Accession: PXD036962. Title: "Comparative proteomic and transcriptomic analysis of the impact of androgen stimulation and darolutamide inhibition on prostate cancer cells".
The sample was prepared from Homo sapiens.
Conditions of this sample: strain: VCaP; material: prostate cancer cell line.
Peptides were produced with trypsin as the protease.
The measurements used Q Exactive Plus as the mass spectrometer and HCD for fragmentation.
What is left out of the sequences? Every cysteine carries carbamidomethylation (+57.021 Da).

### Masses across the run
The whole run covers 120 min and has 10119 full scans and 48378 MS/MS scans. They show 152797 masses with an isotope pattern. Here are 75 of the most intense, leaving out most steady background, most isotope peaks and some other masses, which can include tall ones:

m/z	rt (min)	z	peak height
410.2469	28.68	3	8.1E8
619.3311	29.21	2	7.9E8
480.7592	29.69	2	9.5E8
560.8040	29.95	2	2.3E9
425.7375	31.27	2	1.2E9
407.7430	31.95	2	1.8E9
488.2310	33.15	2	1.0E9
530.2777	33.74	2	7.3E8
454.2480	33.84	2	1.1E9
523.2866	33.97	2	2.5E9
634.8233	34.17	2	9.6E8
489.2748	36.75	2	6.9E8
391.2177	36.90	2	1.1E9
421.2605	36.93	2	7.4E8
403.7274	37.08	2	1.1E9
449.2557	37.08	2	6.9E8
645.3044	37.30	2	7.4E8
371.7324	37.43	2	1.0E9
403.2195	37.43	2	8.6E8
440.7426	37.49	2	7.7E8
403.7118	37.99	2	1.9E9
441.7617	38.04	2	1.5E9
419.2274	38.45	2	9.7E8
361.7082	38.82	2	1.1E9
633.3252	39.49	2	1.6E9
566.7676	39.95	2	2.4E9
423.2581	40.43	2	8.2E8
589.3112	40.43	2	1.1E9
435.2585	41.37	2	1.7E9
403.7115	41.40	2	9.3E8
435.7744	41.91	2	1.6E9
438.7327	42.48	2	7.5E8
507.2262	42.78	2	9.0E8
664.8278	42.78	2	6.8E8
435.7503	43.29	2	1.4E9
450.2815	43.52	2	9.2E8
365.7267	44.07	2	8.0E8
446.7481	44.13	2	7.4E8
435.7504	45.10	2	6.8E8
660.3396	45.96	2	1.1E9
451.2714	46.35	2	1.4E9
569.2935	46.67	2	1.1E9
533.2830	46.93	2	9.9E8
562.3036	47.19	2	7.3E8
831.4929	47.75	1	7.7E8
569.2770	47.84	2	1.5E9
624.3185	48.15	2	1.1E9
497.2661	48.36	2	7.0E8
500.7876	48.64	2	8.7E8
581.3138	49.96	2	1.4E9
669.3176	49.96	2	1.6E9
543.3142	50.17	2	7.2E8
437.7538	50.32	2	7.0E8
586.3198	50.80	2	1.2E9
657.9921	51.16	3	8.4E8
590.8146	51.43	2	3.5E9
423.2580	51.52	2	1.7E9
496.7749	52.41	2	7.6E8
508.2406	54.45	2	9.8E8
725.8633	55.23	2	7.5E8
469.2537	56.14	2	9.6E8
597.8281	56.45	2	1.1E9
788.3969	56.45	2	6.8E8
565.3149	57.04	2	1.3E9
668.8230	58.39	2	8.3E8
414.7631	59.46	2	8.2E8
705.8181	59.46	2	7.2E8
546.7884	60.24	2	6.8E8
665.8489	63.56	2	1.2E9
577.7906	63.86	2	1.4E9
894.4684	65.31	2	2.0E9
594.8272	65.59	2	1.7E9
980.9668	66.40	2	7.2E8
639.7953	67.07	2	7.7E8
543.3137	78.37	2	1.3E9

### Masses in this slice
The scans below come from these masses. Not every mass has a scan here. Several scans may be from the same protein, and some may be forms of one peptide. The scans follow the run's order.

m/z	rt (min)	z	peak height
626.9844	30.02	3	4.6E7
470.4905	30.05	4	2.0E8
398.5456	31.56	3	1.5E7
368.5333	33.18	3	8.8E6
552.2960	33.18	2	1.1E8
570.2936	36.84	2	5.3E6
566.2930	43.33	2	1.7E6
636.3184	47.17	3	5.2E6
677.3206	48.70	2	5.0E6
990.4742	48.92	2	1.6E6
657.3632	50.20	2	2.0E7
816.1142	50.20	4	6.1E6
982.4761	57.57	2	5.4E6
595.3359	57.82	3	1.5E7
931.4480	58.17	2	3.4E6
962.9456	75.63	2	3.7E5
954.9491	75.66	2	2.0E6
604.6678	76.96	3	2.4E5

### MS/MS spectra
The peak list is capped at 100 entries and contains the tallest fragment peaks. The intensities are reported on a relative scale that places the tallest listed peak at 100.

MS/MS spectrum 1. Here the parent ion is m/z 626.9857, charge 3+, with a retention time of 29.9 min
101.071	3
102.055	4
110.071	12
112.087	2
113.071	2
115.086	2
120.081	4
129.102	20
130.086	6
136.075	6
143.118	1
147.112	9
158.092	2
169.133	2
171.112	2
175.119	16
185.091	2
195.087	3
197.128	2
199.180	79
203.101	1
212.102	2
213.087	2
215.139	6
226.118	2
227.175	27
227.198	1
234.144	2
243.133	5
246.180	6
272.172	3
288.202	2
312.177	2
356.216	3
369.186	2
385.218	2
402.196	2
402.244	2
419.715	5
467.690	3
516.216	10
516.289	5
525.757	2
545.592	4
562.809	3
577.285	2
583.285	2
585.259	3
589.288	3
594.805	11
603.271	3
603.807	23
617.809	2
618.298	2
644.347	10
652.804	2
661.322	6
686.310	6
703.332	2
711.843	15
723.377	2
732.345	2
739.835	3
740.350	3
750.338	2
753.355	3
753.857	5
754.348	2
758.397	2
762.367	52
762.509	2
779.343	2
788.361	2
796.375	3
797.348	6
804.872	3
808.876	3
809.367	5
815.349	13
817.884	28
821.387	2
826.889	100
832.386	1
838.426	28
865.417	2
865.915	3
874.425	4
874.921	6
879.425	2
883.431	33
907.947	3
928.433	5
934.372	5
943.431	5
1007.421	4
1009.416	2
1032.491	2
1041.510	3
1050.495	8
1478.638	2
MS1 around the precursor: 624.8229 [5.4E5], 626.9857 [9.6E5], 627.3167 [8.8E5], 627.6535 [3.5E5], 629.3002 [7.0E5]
Interpretation: LLETTDRPDGHQNNLR [0.99]
From: Importin subunit beta-1 (KPNB1, Q14974)
Annotated peaks: 101.07 is imm. Q | 102.06 is imm. E | 110.07 is imm. H | 112.09 is imm. R-NH3 | 158.09 is y1-NH3 | 175.12 is y1 | 185.09 is int PD-CO | 195.09 is int GH | 199.18 is a2 | 203.10 is int TT | 213.09 is int PD | 215.14 is int LE-CO | 227.18 is b2 | 243.13 is int LE | 288.20 is y2 | 356.22 is b3 | 369.19 is int DRP | 385.22 is y3-NH3 | 402.24 is y3 | 419.72 is y7++ | 516.29 is y4 | 525.76 is y9++ | 589.29 is y15+++ | 594.81 is y10-H2O++ | 603.81 is y10++ | 618.30 is b11++ | 644.35 is y5 | 652.80 is y11-NH3++ | 661.32 is y11++ | 703.33 is y12-NH3++ | 711.84 is y12++ | 753.36 is y13-H2O++ | 753.86 is y13-NH3++ | 762.37 is y13++ | 796.38 is b14++ | 817.88 is y14-H2O++ | 826.89 is y14++ | 838.43 is y7 | 874.43 is y15-H2O++ | 874.92 is y15-NH3++ | 883.43 is y15++ | 1032.49 is y9-H2O | 1041.51 is b9

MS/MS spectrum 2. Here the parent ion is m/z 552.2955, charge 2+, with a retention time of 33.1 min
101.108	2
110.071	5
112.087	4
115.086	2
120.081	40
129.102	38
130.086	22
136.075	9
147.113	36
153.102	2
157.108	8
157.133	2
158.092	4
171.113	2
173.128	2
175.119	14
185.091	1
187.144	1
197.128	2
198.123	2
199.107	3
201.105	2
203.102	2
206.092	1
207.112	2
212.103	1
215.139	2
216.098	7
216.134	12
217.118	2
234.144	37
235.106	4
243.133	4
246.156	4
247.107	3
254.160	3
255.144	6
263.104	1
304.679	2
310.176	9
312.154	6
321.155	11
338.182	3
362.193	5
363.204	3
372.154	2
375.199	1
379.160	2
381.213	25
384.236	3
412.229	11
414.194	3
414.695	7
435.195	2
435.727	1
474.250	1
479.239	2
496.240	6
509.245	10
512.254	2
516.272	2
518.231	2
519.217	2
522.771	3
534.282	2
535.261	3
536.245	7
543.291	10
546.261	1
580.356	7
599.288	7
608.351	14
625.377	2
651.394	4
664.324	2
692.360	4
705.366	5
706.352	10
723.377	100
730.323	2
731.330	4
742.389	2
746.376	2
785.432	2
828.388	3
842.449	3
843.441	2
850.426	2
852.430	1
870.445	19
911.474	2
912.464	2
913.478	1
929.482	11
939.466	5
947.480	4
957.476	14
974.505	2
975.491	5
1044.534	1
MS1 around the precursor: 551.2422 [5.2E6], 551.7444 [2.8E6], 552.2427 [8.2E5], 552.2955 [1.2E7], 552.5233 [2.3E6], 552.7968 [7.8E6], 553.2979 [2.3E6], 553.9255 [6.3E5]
Interpretation: RPSAPVDFSK [0.99]
From: LRP chaperone MESD (MESD, Q14696)
Annotated peaks: 101.11 is imm. K | 112.09 is imm. R-NH3 | 120.08 is imm. F | 129.10 is y1-H2O | 130.09 is y1-NH3 | 147.11 is y1 | 185.09 is int PS | 197.13 is int PV | 207.11 is int FS-CO | 216.13 is y2-H2O | 217.12 is y2-NH3 | 234.14 is y2 | 235.11 is int FS | 254.16 is b2 | 255.14 is b5++ | 263.10 is int DF | 304.68 is b6++ | 312.15 is int PVD | 362.19 is b7++ | 363.20 is y3-H2O | 381.21 is y3 | 384.24 is a4 | 412.23 is b4 | 435.73 is b8++ | 479.24 is b9++ | 496.24 is y4 | 543.29 is precursor-H2O++ | 580.36 is a6 | 608.35 is b6 | 692.36 is y6 | 705.37 is b7-H2O | 706.35 is b7-NH3 | 723.38 is b7 | 746.38 is y7-NH3 | 842.45 is a8 | 850.43 is y8 | 852.43 is b8-H2O | 870.45 is b8 | 929.48 is a9 | 939.47 is b9-H2O | 947.48 is y9 | 957.48 is b9

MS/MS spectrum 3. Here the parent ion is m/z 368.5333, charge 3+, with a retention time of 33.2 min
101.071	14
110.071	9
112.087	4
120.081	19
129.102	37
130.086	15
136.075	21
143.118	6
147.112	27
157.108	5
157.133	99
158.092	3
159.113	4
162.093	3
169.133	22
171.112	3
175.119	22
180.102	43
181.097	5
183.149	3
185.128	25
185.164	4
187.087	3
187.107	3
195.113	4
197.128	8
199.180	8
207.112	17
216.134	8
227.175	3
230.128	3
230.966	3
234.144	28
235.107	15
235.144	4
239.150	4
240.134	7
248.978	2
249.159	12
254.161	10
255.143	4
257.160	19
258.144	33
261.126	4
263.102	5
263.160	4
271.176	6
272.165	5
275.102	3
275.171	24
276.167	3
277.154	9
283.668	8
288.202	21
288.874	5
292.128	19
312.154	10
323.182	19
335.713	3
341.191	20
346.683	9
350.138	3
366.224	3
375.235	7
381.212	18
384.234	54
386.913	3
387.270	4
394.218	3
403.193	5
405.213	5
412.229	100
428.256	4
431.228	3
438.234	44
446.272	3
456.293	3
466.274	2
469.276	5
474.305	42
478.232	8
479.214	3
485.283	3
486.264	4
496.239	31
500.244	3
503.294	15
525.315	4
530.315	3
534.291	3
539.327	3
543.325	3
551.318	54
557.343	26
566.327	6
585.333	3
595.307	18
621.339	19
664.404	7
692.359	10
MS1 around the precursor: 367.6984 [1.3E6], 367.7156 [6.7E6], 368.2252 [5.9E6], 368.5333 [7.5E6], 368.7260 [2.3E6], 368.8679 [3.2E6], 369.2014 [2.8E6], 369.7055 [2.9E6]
The same neutral mass as scan 2, in a different charge state and at about the same time. The peaks in common include scan 2's b2, b4, b5++, y1, y2, y3, y4 and y6.
Interpretation: RPSAPVDFSK [0.99]
From: LRP chaperone MESD (MESD, Q14696)
Annotated peaks: 112.09 is imm. R-NH3 | 120.08 is imm. F | 129.10 is y1-H2O | 130.09 is y1-NH3 | 147.11 is y1 | 162.09 is b3-H2O++ | 216.13 is y2-H2O | 234.14 is y2 | 254.16 is b2 | 255.14 is b5++ | 312.15 is int PVD | 323.18 is b3-H2O | 341.19 is b3 | 346.68 is y6++ | 381.21 is y3 | 384.23 is a4 | 394.22 is b4-H2O | 412.23 is b4 | 478.23 is y4-H2O | 479.21 is y4-NH3 | 496.24 is y4 | 595.31 is y5 | 692.36 is y6

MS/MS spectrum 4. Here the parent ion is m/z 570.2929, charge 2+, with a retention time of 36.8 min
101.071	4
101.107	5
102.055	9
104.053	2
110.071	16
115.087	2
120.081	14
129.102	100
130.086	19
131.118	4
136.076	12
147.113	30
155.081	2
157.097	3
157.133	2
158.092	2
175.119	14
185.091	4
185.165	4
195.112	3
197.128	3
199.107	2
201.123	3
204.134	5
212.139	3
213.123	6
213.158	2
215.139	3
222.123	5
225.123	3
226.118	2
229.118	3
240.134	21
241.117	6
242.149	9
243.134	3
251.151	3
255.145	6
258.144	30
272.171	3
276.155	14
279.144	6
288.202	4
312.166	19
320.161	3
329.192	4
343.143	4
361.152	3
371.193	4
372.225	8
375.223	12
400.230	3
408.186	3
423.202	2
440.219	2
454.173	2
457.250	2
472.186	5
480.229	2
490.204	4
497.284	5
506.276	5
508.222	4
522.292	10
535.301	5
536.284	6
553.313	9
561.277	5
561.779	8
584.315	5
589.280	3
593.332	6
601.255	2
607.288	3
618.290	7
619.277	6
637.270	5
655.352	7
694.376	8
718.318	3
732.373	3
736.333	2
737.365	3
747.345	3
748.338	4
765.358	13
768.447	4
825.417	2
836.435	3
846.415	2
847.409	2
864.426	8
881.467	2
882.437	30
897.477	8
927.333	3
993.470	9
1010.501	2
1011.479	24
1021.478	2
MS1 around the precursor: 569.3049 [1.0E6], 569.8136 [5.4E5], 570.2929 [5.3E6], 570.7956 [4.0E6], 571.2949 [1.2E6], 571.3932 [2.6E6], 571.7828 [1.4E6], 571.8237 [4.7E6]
Interpretation: KEGMTAFVEK [0.99]
From: Enoyl-CoA hydratase, mitochondrial (ECHS1, P30084)
Annotated peaks: 101.11 is a1 | 102.06 is imm. E | 104.05 is imm. M | 120.08 is imm. F | 129.10 is y1-H2O | 130.09 is y1-NH3 | 147.11 is y1 | 201.12 is int VE-CO | 229.12 is int VE | 240.13 is b2-H2O | 241.12 is b2-NH3 | 258.14 is b2 | 276.16 is y2 | 320.16 is int TAF | 361.15 is int GMTA | 375.22 is y3 | 522.29 is y4 | 561.78 is precursor-NH3++ | 593.33 is y5 | 618.29 is b6 | 694.38 is y6 | 737.37 is a7 | 747.35 is b7-H2O | 748.34 is b7-NH3 | 765.36 is b7 | 825.42 is y7 | 836.44 is a8 | 846.42 is b8-H2O | 864.43 is b8 | 882.44 is y8 | 993.47 is b9 | 1011.48 is y9

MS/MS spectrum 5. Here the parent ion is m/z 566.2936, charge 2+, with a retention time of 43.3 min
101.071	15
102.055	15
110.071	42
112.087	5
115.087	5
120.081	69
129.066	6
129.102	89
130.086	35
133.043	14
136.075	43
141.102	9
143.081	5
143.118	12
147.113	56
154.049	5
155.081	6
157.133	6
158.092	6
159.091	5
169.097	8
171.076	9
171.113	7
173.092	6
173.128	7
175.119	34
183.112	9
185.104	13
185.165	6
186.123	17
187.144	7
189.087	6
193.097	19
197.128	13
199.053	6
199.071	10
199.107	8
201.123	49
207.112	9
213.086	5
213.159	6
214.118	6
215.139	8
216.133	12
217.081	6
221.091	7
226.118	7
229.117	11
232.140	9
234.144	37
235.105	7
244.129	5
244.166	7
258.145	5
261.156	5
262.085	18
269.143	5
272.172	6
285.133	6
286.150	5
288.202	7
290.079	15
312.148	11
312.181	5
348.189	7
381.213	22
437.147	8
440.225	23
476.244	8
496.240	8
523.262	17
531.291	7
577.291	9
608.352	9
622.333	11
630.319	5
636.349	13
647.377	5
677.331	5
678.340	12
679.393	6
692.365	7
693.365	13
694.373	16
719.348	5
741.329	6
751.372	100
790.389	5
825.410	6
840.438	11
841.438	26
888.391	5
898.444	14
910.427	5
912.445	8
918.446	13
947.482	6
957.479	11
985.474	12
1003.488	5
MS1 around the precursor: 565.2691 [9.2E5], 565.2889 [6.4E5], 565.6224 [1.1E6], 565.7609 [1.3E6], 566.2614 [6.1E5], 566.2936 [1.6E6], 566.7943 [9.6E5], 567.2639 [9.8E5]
Relative to scan 3, the neutral mass is about 27.99 Da heavier. Recurring here: that scan's y1, y2, y3, y4 and y6. Shifted by that mass, divided by the ion's charge: scan 3's b4 to 440.23, b5++ to 269.14.
Interpretation: [Formyl]-RPSAPVDFSK [0.80]
From: LRP chaperone MESD (MESD, Q14696), if the peptide is right
Annotated peaks: 112.09 is imm. R-NH3 | 120.08 is imm. F | 129.10 is y1-H2O | 130.09 is y1-NH3 | 147.11 is y1 | 185.10 is b1 | 216.13 is y2-H2O | 234.14 is y2 | 269.14 is b5++ | 381.21 is y3 | 440.23 is b4 | 496.24 is y4 | 608.35 is a6 | 636.35 is b6 | 692.37 is y6 | 751.37 is b7 | 898.44 is b8 | 947.48 is y9 | 957.48 is a9 | 985.47 is b9

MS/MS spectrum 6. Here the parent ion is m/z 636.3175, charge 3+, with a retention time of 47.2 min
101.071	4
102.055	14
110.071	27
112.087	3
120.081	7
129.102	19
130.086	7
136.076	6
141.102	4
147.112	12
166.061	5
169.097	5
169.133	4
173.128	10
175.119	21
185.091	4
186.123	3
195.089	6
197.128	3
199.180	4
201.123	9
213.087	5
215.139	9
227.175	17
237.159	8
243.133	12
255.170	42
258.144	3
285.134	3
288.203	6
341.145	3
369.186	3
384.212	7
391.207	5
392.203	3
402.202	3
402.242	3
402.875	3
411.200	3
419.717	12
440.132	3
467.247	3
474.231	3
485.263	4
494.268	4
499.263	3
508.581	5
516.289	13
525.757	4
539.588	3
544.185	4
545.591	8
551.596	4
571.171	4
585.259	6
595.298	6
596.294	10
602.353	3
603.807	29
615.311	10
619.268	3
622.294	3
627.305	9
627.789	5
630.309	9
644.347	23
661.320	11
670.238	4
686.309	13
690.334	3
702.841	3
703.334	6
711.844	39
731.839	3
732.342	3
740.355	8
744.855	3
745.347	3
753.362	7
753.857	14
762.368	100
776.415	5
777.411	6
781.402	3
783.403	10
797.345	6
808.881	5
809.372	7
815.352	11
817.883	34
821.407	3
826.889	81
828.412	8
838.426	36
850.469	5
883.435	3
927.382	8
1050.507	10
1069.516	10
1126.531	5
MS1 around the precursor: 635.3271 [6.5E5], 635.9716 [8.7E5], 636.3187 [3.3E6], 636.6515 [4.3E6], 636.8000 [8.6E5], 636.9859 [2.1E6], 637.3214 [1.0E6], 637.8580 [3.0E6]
Relative to scan 1, the neutral mass is about 28.00 Da heavier. Recurring here: scan 1's y7++, y9++, y10++, y11++, y12++, y13++, y14++ and y15++. Shifted by that mass: scan 1's b2 to 255.17, b3 to 384.21, b9 to 1069.52.
Interpretation: [Formyl]-LLETTDRPDGHQNNLR [0.80]
From: Importin subunit beta-1 (KPNB1, Q14974), if the peptide is right
Annotated peaks: 101.07 is imm. Q | 102.06 is imm. E | 110.07 is imm. H | 112.09 is imm. R-NH3 | 175.12 is y1 | 185.09 is int PD-CO | 195.09 is int GH | 213.09 is int PD | 215.14 is int LE-CO | 227.18 is a2 | 237.16 is b2-H2O | 243.13 is int LE | 255.17 is b2 | 288.20 is y2 | 369.19 is int DRP | 384.21 is b3 | 391.21 is y6++ | 402.24 is y3 | 411.20 is y7-NH3++ | 419.72 is y7++ | 467.25 is b4-H2O | 474.23 is int TTDR | 485.26 is b4 | 499.26 is y4-NH3 | 508.58 is y13+++ | 516.29 is y4 | 525.76 is y9++ | 551.60 is y14+++ | 595.30 is y10-NH3++ | 603.81 is y10++ | 630.31 is precursor-H2O+++ | 644.35 is y5 | 661.32 is y11++ | 702.84 is y12-H2O++ | 703.33 is y12-NH3++ | 711.84 is y12++ | 753.86 is y13-NH3++ | 762.37 is y13++ | 781.40 is y6 | 817.88 is y14-H2O++ | 821.41 is y7-NH3 | 826.89 is y14++ | 838.43 is y7 | 883.44 is y15++ | 1050.51 is y9 | 1069.52 is b9 | 1126.53 is b10

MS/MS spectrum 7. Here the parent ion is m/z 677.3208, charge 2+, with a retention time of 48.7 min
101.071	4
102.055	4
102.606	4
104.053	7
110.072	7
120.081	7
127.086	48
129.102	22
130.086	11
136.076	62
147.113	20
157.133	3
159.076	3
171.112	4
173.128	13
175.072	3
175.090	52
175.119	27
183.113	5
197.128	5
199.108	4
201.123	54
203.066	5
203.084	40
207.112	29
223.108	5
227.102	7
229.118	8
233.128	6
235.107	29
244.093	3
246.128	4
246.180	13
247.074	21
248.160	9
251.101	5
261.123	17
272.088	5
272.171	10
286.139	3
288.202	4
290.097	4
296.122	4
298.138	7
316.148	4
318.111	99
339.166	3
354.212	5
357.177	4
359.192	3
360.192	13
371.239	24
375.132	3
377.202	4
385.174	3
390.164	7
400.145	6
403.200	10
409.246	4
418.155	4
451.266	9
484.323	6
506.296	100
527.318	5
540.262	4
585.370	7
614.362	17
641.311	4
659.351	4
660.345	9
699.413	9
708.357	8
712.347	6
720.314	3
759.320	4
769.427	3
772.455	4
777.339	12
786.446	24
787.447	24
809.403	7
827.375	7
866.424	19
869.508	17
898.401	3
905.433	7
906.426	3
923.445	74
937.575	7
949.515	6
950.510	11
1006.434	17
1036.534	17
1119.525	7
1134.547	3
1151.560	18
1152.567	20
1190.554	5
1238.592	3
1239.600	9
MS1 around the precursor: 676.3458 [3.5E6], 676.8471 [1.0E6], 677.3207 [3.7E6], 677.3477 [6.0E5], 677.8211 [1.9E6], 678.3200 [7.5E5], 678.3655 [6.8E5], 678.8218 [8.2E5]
Interpretation: AMDIGGTSDPYVK [0.99]
From: Synaptotagmin-7 (SYT7, O43581)
Annotated peaks: 104.05 is imm. M | 129.10 is y1-H2O | 130.09 is y1-NH3 | 136.08 is imm. Y | 147.11 is y1 | 159.08 is int GT | 171.11 is int IG | 175.07 is int SD-CO | 175.09 is a2 | 203.07 is int SD | 203.08 is b2 | 229.12 is int DI | 233.13 is int PY-CO | 246.18 is y2 | 247.07 is int MD | 261.12 is int PY | 286.14 is int DIG | 318.11 is b3 | 360.19 is int PYV | 409.25 is y3 | 506.30 is y4 | 708.36 is y6 | 809.40 is y7 | 866.42 is y8 | 905.43 is y9-H2O | 906.43 is y9-NH3 | 923.45 is y9 | 1036.53 is y10 | 1151.56 is y11 | 1152.57 is y11 iso1
Looks chimeric with: LSDSYSNTLPVR (2+, m/z 676.35): 175.12 is y1 | 201.12 is b2 | 316.15 is b3 | 371.24 is y3 | 484.32 is y4 | 585.37 is y5 | 699.41 is y6 | 786.45 is y7 | 949.52 is y8 | 1238.59 is y11

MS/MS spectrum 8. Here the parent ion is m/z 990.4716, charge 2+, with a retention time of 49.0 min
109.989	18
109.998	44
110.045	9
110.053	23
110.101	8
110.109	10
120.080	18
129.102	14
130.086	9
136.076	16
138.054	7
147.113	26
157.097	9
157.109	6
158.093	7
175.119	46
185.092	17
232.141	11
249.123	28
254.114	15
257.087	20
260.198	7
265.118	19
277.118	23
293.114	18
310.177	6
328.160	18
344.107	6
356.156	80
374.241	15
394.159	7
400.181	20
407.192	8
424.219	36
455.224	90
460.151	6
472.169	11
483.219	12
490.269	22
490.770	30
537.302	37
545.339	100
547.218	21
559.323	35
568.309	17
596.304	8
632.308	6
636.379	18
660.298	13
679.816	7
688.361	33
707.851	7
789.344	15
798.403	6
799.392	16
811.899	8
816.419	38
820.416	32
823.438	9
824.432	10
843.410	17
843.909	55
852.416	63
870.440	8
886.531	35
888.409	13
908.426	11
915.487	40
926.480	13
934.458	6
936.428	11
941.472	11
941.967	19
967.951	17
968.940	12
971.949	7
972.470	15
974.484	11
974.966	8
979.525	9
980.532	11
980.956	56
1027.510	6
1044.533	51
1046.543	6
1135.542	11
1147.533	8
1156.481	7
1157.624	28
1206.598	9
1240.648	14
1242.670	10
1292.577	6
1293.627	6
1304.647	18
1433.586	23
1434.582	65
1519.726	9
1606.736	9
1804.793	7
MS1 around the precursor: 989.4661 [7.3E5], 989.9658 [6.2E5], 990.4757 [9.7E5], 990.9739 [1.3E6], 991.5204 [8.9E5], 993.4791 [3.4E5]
Interpretation: FEPSSQM[Oxidation]IEVQEGQNLK [0.99]
From: BOS complex subunit NOMO1 (NOMO1, Q15155) (or a close relative)
Annotated peaks: 120.08 is imm. F | 129.10 is y1-H2O | 130.09 is y1-NH3 | 147.11 is y1 | 249.12 is a2 | 260.20 is y2 | 277.12 is b2 | 356.16 is b3-H2O | 374.24 is y3 | 400.18 is int PSSQ | 547.22 is int PSSQM[Oxidation] | 559.32 is y5 | 660.30 is int PSSQM[Oxidation]I | 688.36 is y6 | 707.85 is y12-H2O++ | 798.40 is y7-H2O | 799.39 is y7-NH3 | 816.42 is y7 | 820.42 is y15-CH4SO++ | 843.41 is y15-H2O++ | 843.91 is y15-NH3++ | 852.42 is y15++ | 908.43 is y16-NH3++ | 915.49 is y8 | 1027.51 is y9-NH3 | 1044.53 is y9 | 1157.62 is y10 | 1240.65 is y11-CH4SO | 1292.58 is b11 | 1304.65 is y11 | 1519.73 is y13

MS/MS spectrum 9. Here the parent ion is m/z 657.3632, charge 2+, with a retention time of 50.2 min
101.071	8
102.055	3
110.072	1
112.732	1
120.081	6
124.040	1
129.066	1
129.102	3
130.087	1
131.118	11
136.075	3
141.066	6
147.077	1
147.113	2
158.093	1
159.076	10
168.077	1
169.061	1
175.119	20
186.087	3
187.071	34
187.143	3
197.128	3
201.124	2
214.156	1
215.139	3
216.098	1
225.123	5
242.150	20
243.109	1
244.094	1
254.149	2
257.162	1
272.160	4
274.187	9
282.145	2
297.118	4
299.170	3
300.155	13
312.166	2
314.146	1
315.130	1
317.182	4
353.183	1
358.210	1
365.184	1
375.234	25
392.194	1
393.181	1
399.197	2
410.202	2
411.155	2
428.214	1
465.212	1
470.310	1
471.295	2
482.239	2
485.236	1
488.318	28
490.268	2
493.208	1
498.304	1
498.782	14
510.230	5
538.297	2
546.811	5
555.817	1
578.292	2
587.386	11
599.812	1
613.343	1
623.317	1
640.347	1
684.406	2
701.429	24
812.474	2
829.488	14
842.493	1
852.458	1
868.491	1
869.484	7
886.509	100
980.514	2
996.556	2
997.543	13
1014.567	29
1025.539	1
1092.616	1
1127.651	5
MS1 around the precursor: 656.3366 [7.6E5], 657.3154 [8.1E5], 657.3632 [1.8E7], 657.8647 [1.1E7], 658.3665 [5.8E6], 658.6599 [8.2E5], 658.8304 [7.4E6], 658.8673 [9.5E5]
Interpretation: GELQGQNVLTVR [0.99]
From: Spermatogenesis-associated protein 20 (SPATA20, Q8TB22)
Annotated peaks: 101.07 is imm. Q | 102.06 is imm. E | 158.09 is y1-NH3 | 159.08 is a2 | 169.06 is b2-H2O | 175.12 is y1 | 186.09 is int QG | 187.07 is b2 | 187.14 is int LT-CO | 197.13 is int LT-H2O | 201.12 is int TV | 214.16 is int LQ-CO | 215.14 is int LT | 242.15 is int LQ | 243.11 is int QN | 257.16 is y2-NH3 | 272.16 is a3 | 274.19 is y2 | 282.15 is b3-H2O | 299.17 is int LQG | 300.16 is b3 | 314.15 is int QGQ | 358.21 is y3-NH3 | 375.23 is y3 | 399.20 is int GQNV | 410.20 is b4-H2O | 428.21 is b4 | 470.31 is y4-H2O | 471.30 is y4-NH3 | 485.24 is b5 | 488.32 is y4 | 498.78 is y9-H2O++ | 555.82 is y10-NH3++ | 587.39 is y5 | 684.41 is y6-NH3 | 701.43 is y6 | 829.49 is y7 | 868.49 is y8-H2O | 869.48 is y8-NH3 | 886.51 is y8 | 996.56 is y9-H2O | 997.54 is y9-NH3 | 1014.57 is y9 | 1127.65 is y10

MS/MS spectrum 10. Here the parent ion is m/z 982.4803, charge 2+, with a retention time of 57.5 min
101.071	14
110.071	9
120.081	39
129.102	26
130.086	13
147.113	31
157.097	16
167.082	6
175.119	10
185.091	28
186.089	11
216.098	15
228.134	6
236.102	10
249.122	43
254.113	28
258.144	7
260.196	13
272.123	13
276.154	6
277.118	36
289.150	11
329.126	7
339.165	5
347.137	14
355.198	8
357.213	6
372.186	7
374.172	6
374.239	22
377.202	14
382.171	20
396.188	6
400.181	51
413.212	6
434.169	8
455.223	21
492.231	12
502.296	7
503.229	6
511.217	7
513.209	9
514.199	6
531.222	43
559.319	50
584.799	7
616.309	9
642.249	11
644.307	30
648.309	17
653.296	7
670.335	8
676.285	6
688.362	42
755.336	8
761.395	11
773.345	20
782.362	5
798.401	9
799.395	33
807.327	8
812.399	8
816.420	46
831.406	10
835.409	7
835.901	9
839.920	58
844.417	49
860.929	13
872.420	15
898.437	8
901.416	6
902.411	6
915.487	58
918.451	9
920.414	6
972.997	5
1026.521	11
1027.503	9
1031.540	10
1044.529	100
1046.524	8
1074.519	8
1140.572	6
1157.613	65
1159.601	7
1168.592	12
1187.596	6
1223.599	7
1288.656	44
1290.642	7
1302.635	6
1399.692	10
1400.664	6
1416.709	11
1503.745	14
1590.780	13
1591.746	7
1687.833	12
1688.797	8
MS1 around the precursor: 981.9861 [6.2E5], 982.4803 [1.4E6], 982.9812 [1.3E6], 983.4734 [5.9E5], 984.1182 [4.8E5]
Relative to scan 8, the neutral mass is about 15.98 Da lighter. Recurring here: scan 8's y2, y3, y5, y6, y7, y8, y9 and y10. Shifted by that mass, divided by the ion's charge: scan 8's y11 to 1288.66, y13 to 1503.75, y15++ to 844.42.
Interpretation: FEPSSQMIEVQEGQNLK [0.99]
From: BOS complex subunit NOMO1 (NOMO1, Q15155) (or a close relative)
Annotated peaks: 101.07 is imm. Q | 120.08 is imm. F | 129.10 is y1-H2O | 130.09 is y1-NH3 | 147.11 is y1 | 157.10 is int PS-CO | 167.08 is int PS-H2O | 185.09 is int PS | 216.10 is int SQ | 228.13 is int VQ | 249.12 is a2 | 254.11 is int PSS-H2O | 260.20 is y2 | 272.12 is int PSS | 277.12 is b2 | 329.13 is int SQM-H2O | 347.14 is int SQM | 357.21 is y3-NH3 | 374.17 is b3 | 374.24 is y3 | 400.18 is int PSSQ | 413.21 is int GQNL | 434.17 is int SSQM | 502.30 is y4 | 531.22 is int PSSQM | 559.32 is y5 | 644.31 is int PSSQMI | 676.29 is b6 | 688.36 is y6 | 798.40 is y7-H2O | 799.40 is y7-NH3 | 807.33 is b7 | 816.42 is y7 | 835.41 is y15-H2O++ | 835.90 is y15-NH3++ | 844.42 is y15++ | 902.41 is b8-H2O | 915.49 is y8 | 920.41 is b8 | 1026.52 is y9-H2O | 1027.50 is y9-NH3 | 1044.53 is y9 | 1157.61 is y10 | 1288.66 is y11 | 1399.69 is y12-NH3 | 1416.71 is y12 | 1503.75 is y13 | 1590.78 is y14 | 1687.83 is y15

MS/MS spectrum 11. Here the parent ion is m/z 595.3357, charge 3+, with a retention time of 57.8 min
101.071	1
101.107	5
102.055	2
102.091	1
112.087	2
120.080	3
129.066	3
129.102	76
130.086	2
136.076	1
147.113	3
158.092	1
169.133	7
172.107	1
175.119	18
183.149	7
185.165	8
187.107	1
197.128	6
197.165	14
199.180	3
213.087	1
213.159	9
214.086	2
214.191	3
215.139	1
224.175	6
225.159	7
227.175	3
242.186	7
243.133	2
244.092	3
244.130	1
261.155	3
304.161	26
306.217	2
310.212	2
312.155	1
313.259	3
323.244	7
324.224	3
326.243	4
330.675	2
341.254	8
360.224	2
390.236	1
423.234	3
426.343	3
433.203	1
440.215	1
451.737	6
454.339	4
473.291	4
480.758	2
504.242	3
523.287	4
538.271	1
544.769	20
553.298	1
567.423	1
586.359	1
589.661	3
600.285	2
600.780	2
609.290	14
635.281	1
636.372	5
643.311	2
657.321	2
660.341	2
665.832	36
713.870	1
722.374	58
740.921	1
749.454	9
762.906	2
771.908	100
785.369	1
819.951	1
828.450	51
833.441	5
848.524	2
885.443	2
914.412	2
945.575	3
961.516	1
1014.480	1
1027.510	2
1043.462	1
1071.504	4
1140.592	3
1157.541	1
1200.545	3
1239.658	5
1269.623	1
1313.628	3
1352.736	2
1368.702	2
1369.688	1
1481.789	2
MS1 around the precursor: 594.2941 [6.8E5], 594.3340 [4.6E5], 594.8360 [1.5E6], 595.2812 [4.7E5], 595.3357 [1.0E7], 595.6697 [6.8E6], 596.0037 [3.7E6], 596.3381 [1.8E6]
Interpretation: KLVILEGELERAEER [0.99]
From: Isoform 2 of Tropomyosin alpha-4 chain (TPM4, P67936-2) (or a close relative)
Annotated peaks: 101.11 is a1 | 102.06 is imm. E | 112.09 is imm. R-NH3 | 158.09 is y1-NH3 | 175.12 is y1 | 185.17 is int LV-CO | 199.18 is int IL-CO | 213.16 is int LV | 214.19 is a2 | 215.14 is int LE-CO | 224.18 is b2-H2O | 225.16 is b2-NH3 | 227.18 is int IL | 242.19 is b2 | 243.13 is int LE | 304.16 is y2 | 313.26 is a3 | 323.24 is b3-H2O | 324.22 is b3-NH3 | 326.24 is int LVI | 330.68 is y5++ | 341.25 is b3 | 426.34 is a4 | 433.20 is y3 | 451.74 is y7++ | 454.34 is b4 | 504.24 is y4 | 544.77 is y9++ | 567.42 is b5 | 589.66 is precursor-NH3+++ | 600.29 is y10-H2O++ | 600.78 is y10-NH3++ | 609.29 is y10++ | 643.31 is y5-NH3 | 657.32 is y11-NH3++ | 660.34 is y5 | 665.83 is y11++ | 722.37 is y12++ | 740.92 is b13++ | 762.91 is y13-H2O++ | 771.91 is y13++ | 828.45 is y14++ | 885.44 is y7-NH3 | 1014.48 is y8-NH3 | 1071.50 is y9-NH3 | 1200.55 is y10-NH3 | 1313.63 is y11-NH3

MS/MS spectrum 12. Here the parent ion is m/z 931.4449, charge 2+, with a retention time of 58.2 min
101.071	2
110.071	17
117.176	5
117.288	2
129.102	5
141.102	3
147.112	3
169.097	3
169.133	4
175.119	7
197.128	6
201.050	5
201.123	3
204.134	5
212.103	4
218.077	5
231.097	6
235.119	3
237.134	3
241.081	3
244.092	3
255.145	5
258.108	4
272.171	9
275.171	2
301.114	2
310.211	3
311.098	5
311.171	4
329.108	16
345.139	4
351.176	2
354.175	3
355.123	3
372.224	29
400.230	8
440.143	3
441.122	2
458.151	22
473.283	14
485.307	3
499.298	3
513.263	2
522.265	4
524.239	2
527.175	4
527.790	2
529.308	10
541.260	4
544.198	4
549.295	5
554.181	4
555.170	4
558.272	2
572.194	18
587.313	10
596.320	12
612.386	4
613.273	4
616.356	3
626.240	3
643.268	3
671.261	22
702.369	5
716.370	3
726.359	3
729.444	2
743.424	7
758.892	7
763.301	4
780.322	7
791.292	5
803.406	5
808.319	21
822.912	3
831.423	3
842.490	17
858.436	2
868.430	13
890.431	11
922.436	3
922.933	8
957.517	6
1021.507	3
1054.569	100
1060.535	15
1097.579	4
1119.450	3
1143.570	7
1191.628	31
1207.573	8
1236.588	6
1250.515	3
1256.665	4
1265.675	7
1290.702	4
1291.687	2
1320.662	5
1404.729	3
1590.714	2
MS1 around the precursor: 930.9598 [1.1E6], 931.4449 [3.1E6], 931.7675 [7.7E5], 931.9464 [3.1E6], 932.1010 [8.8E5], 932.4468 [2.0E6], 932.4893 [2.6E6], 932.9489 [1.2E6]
Interpretation: [Formyl]-GDQENVHPDVMLVQPR [0.80]
From: Importin subunit beta-1 (KPNB1, Q14974), if the peptide is right
Annotated peaks: 101.07 is imm. Q | 110.07 is imm. H | 175.12 is y1 | 201.05 is b2 | 235.12 is int HP | 237.13 is int VH | 244.09 is int DQ | 255.15 is y2-NH3 | 258.11 is int QE | 272.17 is y2 | 301.11 is a3 | 311.10 is b3-H2O | 329.11 is b3 | 351.18 is int NVH | 400.23 is y3 | 440.14 is b4-H2O | 441.12 is b4-NH3 | 458.15 is b4 | 499.30 is y4 | 527.79 is y9++ | 544.20 is a5 | 554.18 is b5-H2O | 555.17 is b5-NH3 | 572.19 is b5 | 587.31 is y10-H2O++ | 596.32 is y10++ | 612.39 is y5 | 643.27 is a6 | 671.26 is b6 | 743.42 is y6 | 780.32 is a7 | 791.29 is b7-NH3 | 808.32 is b7 | 822.91 is y14-NH3++ | 831.42 is y14++ | 842.49 is y7 | 922.44 is precursor-H2O++ | 922.93 is precursor-NH3++ | 957.52 is y8 | 1054.57 is y9 | 1191.63 is y10 | 1250.52 is b11 | 1290.70 is y11 | 1404.73 is y12 | 1590.71 is b14

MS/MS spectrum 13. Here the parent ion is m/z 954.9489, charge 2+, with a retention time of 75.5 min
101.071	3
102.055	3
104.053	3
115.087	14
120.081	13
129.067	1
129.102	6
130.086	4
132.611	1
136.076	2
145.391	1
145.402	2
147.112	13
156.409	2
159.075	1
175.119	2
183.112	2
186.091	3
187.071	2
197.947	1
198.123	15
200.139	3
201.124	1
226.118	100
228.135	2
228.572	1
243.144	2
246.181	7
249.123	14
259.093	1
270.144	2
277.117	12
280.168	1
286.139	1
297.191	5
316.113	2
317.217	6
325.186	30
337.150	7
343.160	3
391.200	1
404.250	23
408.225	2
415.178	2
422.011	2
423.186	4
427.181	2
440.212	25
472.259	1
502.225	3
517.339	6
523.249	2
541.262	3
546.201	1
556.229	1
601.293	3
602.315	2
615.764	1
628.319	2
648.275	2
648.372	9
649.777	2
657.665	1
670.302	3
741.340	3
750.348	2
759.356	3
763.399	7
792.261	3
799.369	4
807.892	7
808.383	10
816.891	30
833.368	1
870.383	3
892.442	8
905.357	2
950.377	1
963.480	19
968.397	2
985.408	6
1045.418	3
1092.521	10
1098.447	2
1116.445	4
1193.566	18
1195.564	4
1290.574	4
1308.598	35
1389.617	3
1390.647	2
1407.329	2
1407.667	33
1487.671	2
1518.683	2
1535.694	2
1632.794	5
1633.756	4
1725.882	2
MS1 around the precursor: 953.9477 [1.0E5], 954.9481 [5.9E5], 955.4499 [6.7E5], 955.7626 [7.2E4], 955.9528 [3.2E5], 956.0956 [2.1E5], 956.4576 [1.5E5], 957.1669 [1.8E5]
Interpretation: FEPQVDTEAEDMISAVK [0.99]
From: Tyrosine-protein kinase BAZ1B (BAZ1B, Q9UIG0)
Annotated peaks: 101.07 is imm. Q | 102.06 is imm. E | 104.05 is imm. M | 120.08 is imm. F | 129.10 is y1-H2O | 130.09 is y1-NH3 | 147.11 is y1 | 159.08 is int SA | 183.11 is int IS-H2O | 198.12 is int PQ-CO | 200.14 is int QV-CO | 201.12 is int IS | 226.12 is int PQ | 228.14 is int QV | 246.18 is y2 | 249.12 is a2 | 277.12 is b2 | 316.11 is int AED | 317.22 is y3 | 325.19 is int PQV | 343.16 is int QVD | 404.25 is y4 | 440.21 is int PQVD | 502.23 is b4 | 517.34 is y5 | 541.26 is int PQVDT | 601.29 is b5 | 648.37 is y6 | 670.30 is int PQVDTE | 759.36 is y14-H2O++ | 763.40 is y7 | 799.37 is b7-H2O | 807.89 is y15-H2O++ | 808.38 is y15-NH3++ | 816.89 is y15++ | 892.44 is y8 | 963.48 is y9 | 1092.52 is y10 | 1193.57 is y11 | 1290.57 is y12-H2O | 1308.60 is y12 | 1390.65 is y13-NH3 | 1407.67 is y13 | 1518.68 is y14-NH3

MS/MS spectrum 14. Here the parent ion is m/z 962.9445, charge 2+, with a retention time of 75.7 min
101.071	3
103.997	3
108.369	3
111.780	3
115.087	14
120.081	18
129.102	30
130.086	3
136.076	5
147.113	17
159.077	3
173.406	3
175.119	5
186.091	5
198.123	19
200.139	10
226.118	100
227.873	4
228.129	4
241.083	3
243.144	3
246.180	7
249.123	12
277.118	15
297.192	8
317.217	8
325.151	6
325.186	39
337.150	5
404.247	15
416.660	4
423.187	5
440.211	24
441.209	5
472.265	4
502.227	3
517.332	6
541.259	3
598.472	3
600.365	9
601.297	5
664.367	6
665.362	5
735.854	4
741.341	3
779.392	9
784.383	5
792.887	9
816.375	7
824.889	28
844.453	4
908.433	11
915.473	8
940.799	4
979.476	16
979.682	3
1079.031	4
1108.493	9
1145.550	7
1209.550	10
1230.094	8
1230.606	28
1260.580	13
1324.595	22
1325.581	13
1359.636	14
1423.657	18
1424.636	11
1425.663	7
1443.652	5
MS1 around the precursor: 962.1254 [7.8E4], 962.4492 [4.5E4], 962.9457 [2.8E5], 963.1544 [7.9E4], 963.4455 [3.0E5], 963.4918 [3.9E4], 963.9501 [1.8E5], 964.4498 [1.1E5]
Against scan 13, the neutral mass is about 15.99 Da heavier. Recurring here: scan 13's b2, b4, b5, y1, y2, y3, y4 and y5. Moved by the same mass: scan 13's y6 to 664.37, y7 to 779.39, y8 to 908.43, y9 to 979.48, y11 to 1209.55.
Interpretation: FEPQVDTEAEDM[Oxidation]ISAVK [0.99]
From: Tyrosine-protein kinase BAZ1B (BAZ1B, Q9UIG0)
Annotated peaks: 101.07 is imm. Q | 120.08 is imm. F | 129.10 is y1-H2O | 130.09 is y1-NH3 | 147.11 is y1 | 246.18 is y2 | 249.12 is a2 | 277.12 is b2 | 317.22 is y3 | 325.19 is int PQV | 404.25 is y4 | 440.21 is int PQVD | 502.23 is b4 | 517.33 is y5 | 541.26 is int PQVDT | 600.37 is y6-CH4SO | 601.30 is b5 | 664.37 is y6 | 779.39 is y7 | 792.89 is y15-CH4SO++ | 816.38 is y15-NH3++ | 824.89 is y15++ | 908.43 is y8 | 915.47 is y9-CH4SO | 979.48 is y9 | 1209.55 is y11 | 1324.60 is y12 | 1423.66 is y13

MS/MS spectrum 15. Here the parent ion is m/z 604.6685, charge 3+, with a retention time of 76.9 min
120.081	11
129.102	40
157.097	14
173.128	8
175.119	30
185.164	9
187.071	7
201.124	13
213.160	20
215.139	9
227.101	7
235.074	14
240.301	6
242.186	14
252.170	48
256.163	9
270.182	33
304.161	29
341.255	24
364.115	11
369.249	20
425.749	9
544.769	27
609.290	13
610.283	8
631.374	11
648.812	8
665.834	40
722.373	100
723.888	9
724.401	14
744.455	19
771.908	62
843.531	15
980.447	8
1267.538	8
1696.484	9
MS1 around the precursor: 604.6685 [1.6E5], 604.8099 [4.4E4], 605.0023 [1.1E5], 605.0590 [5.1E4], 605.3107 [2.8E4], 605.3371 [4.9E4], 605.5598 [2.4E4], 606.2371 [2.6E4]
Relative to scan 11, the neutral mass is about 28.00 Da heavier. Recurring here: scan 11's y1, y2, y9++, y10++, y11++, y12++ and y13++. Shifted by that mass: that scan's b2 to 270.18, b3 to 369.25.
Interpretation: [Formyl]-KLVILEGELERAEER [0.80]
From: Isoform 2 of Tropomyosin alpha-4 chain (TPM4, P67936-2) (or a close relative), if the peptide is right
Annotated peaks: 129.10 is a1 | 157.10 is b1 | 175.12 is y1 | 185.16 is int LV-CO | 187.07 is int EG | 213.16 is int LV | 242.19 is a2 | 252.17 is b2-H2O | 270.18 is b2 | 304.16 is y2 | 341.26 is a3 | 369.25 is b3 | 544.77 is y9++ | 609.29 is y10++ | 665.83 is y11++ | 722.37 is y12++ | 771.91 is y13++

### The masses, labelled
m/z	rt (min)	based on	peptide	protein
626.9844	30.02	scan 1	LLETTDRPDGHQNNLR	KPNB1
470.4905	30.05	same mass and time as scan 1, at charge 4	LLETTDRPDGHQNNLR	KPNB1
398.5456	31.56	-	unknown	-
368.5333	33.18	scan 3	RPSAPVDFSK	MESD
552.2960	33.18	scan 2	RPSAPVDFSK	MESD
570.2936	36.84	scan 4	KEGMTAFVEK	ECHS1
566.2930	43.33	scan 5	[Formyl]-RPSAPVDFSK (uncertain)	MESD, if the peptide is right
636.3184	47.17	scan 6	[Formyl]-LLETTDRPDGHQNNLR (uncertain)	KPNB1, if the peptide is right
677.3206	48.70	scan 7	AMDIGGTSDPYVK	SYT7
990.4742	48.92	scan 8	FEPSSQM[Oxidation]IEVQEGQNLK	NOMO1 (or a close relative)
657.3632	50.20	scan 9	GELQGQNVLTVR	SPATA20
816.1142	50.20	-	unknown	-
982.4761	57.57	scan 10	FEPSSQMIEVQEGQNLK	NOMO1 (or a close relative)
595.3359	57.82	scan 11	KLVILEGELERAEER	TPM4 (or a close relative)
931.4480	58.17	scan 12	[Formyl]-GDQENVHPDVMLVQPR (uncertain)	KPNB1, if the peptide is right
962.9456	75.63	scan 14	FEPQVDTEAEDM[Oxidation]ISAVK	BAZ1B
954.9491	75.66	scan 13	FEPQVDTEAEDMISAVK	BAZ1B
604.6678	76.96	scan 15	[Formyl]-KLVILEGELERAEER (uncertain)	TPM4 (or a close relative), if the peptide is right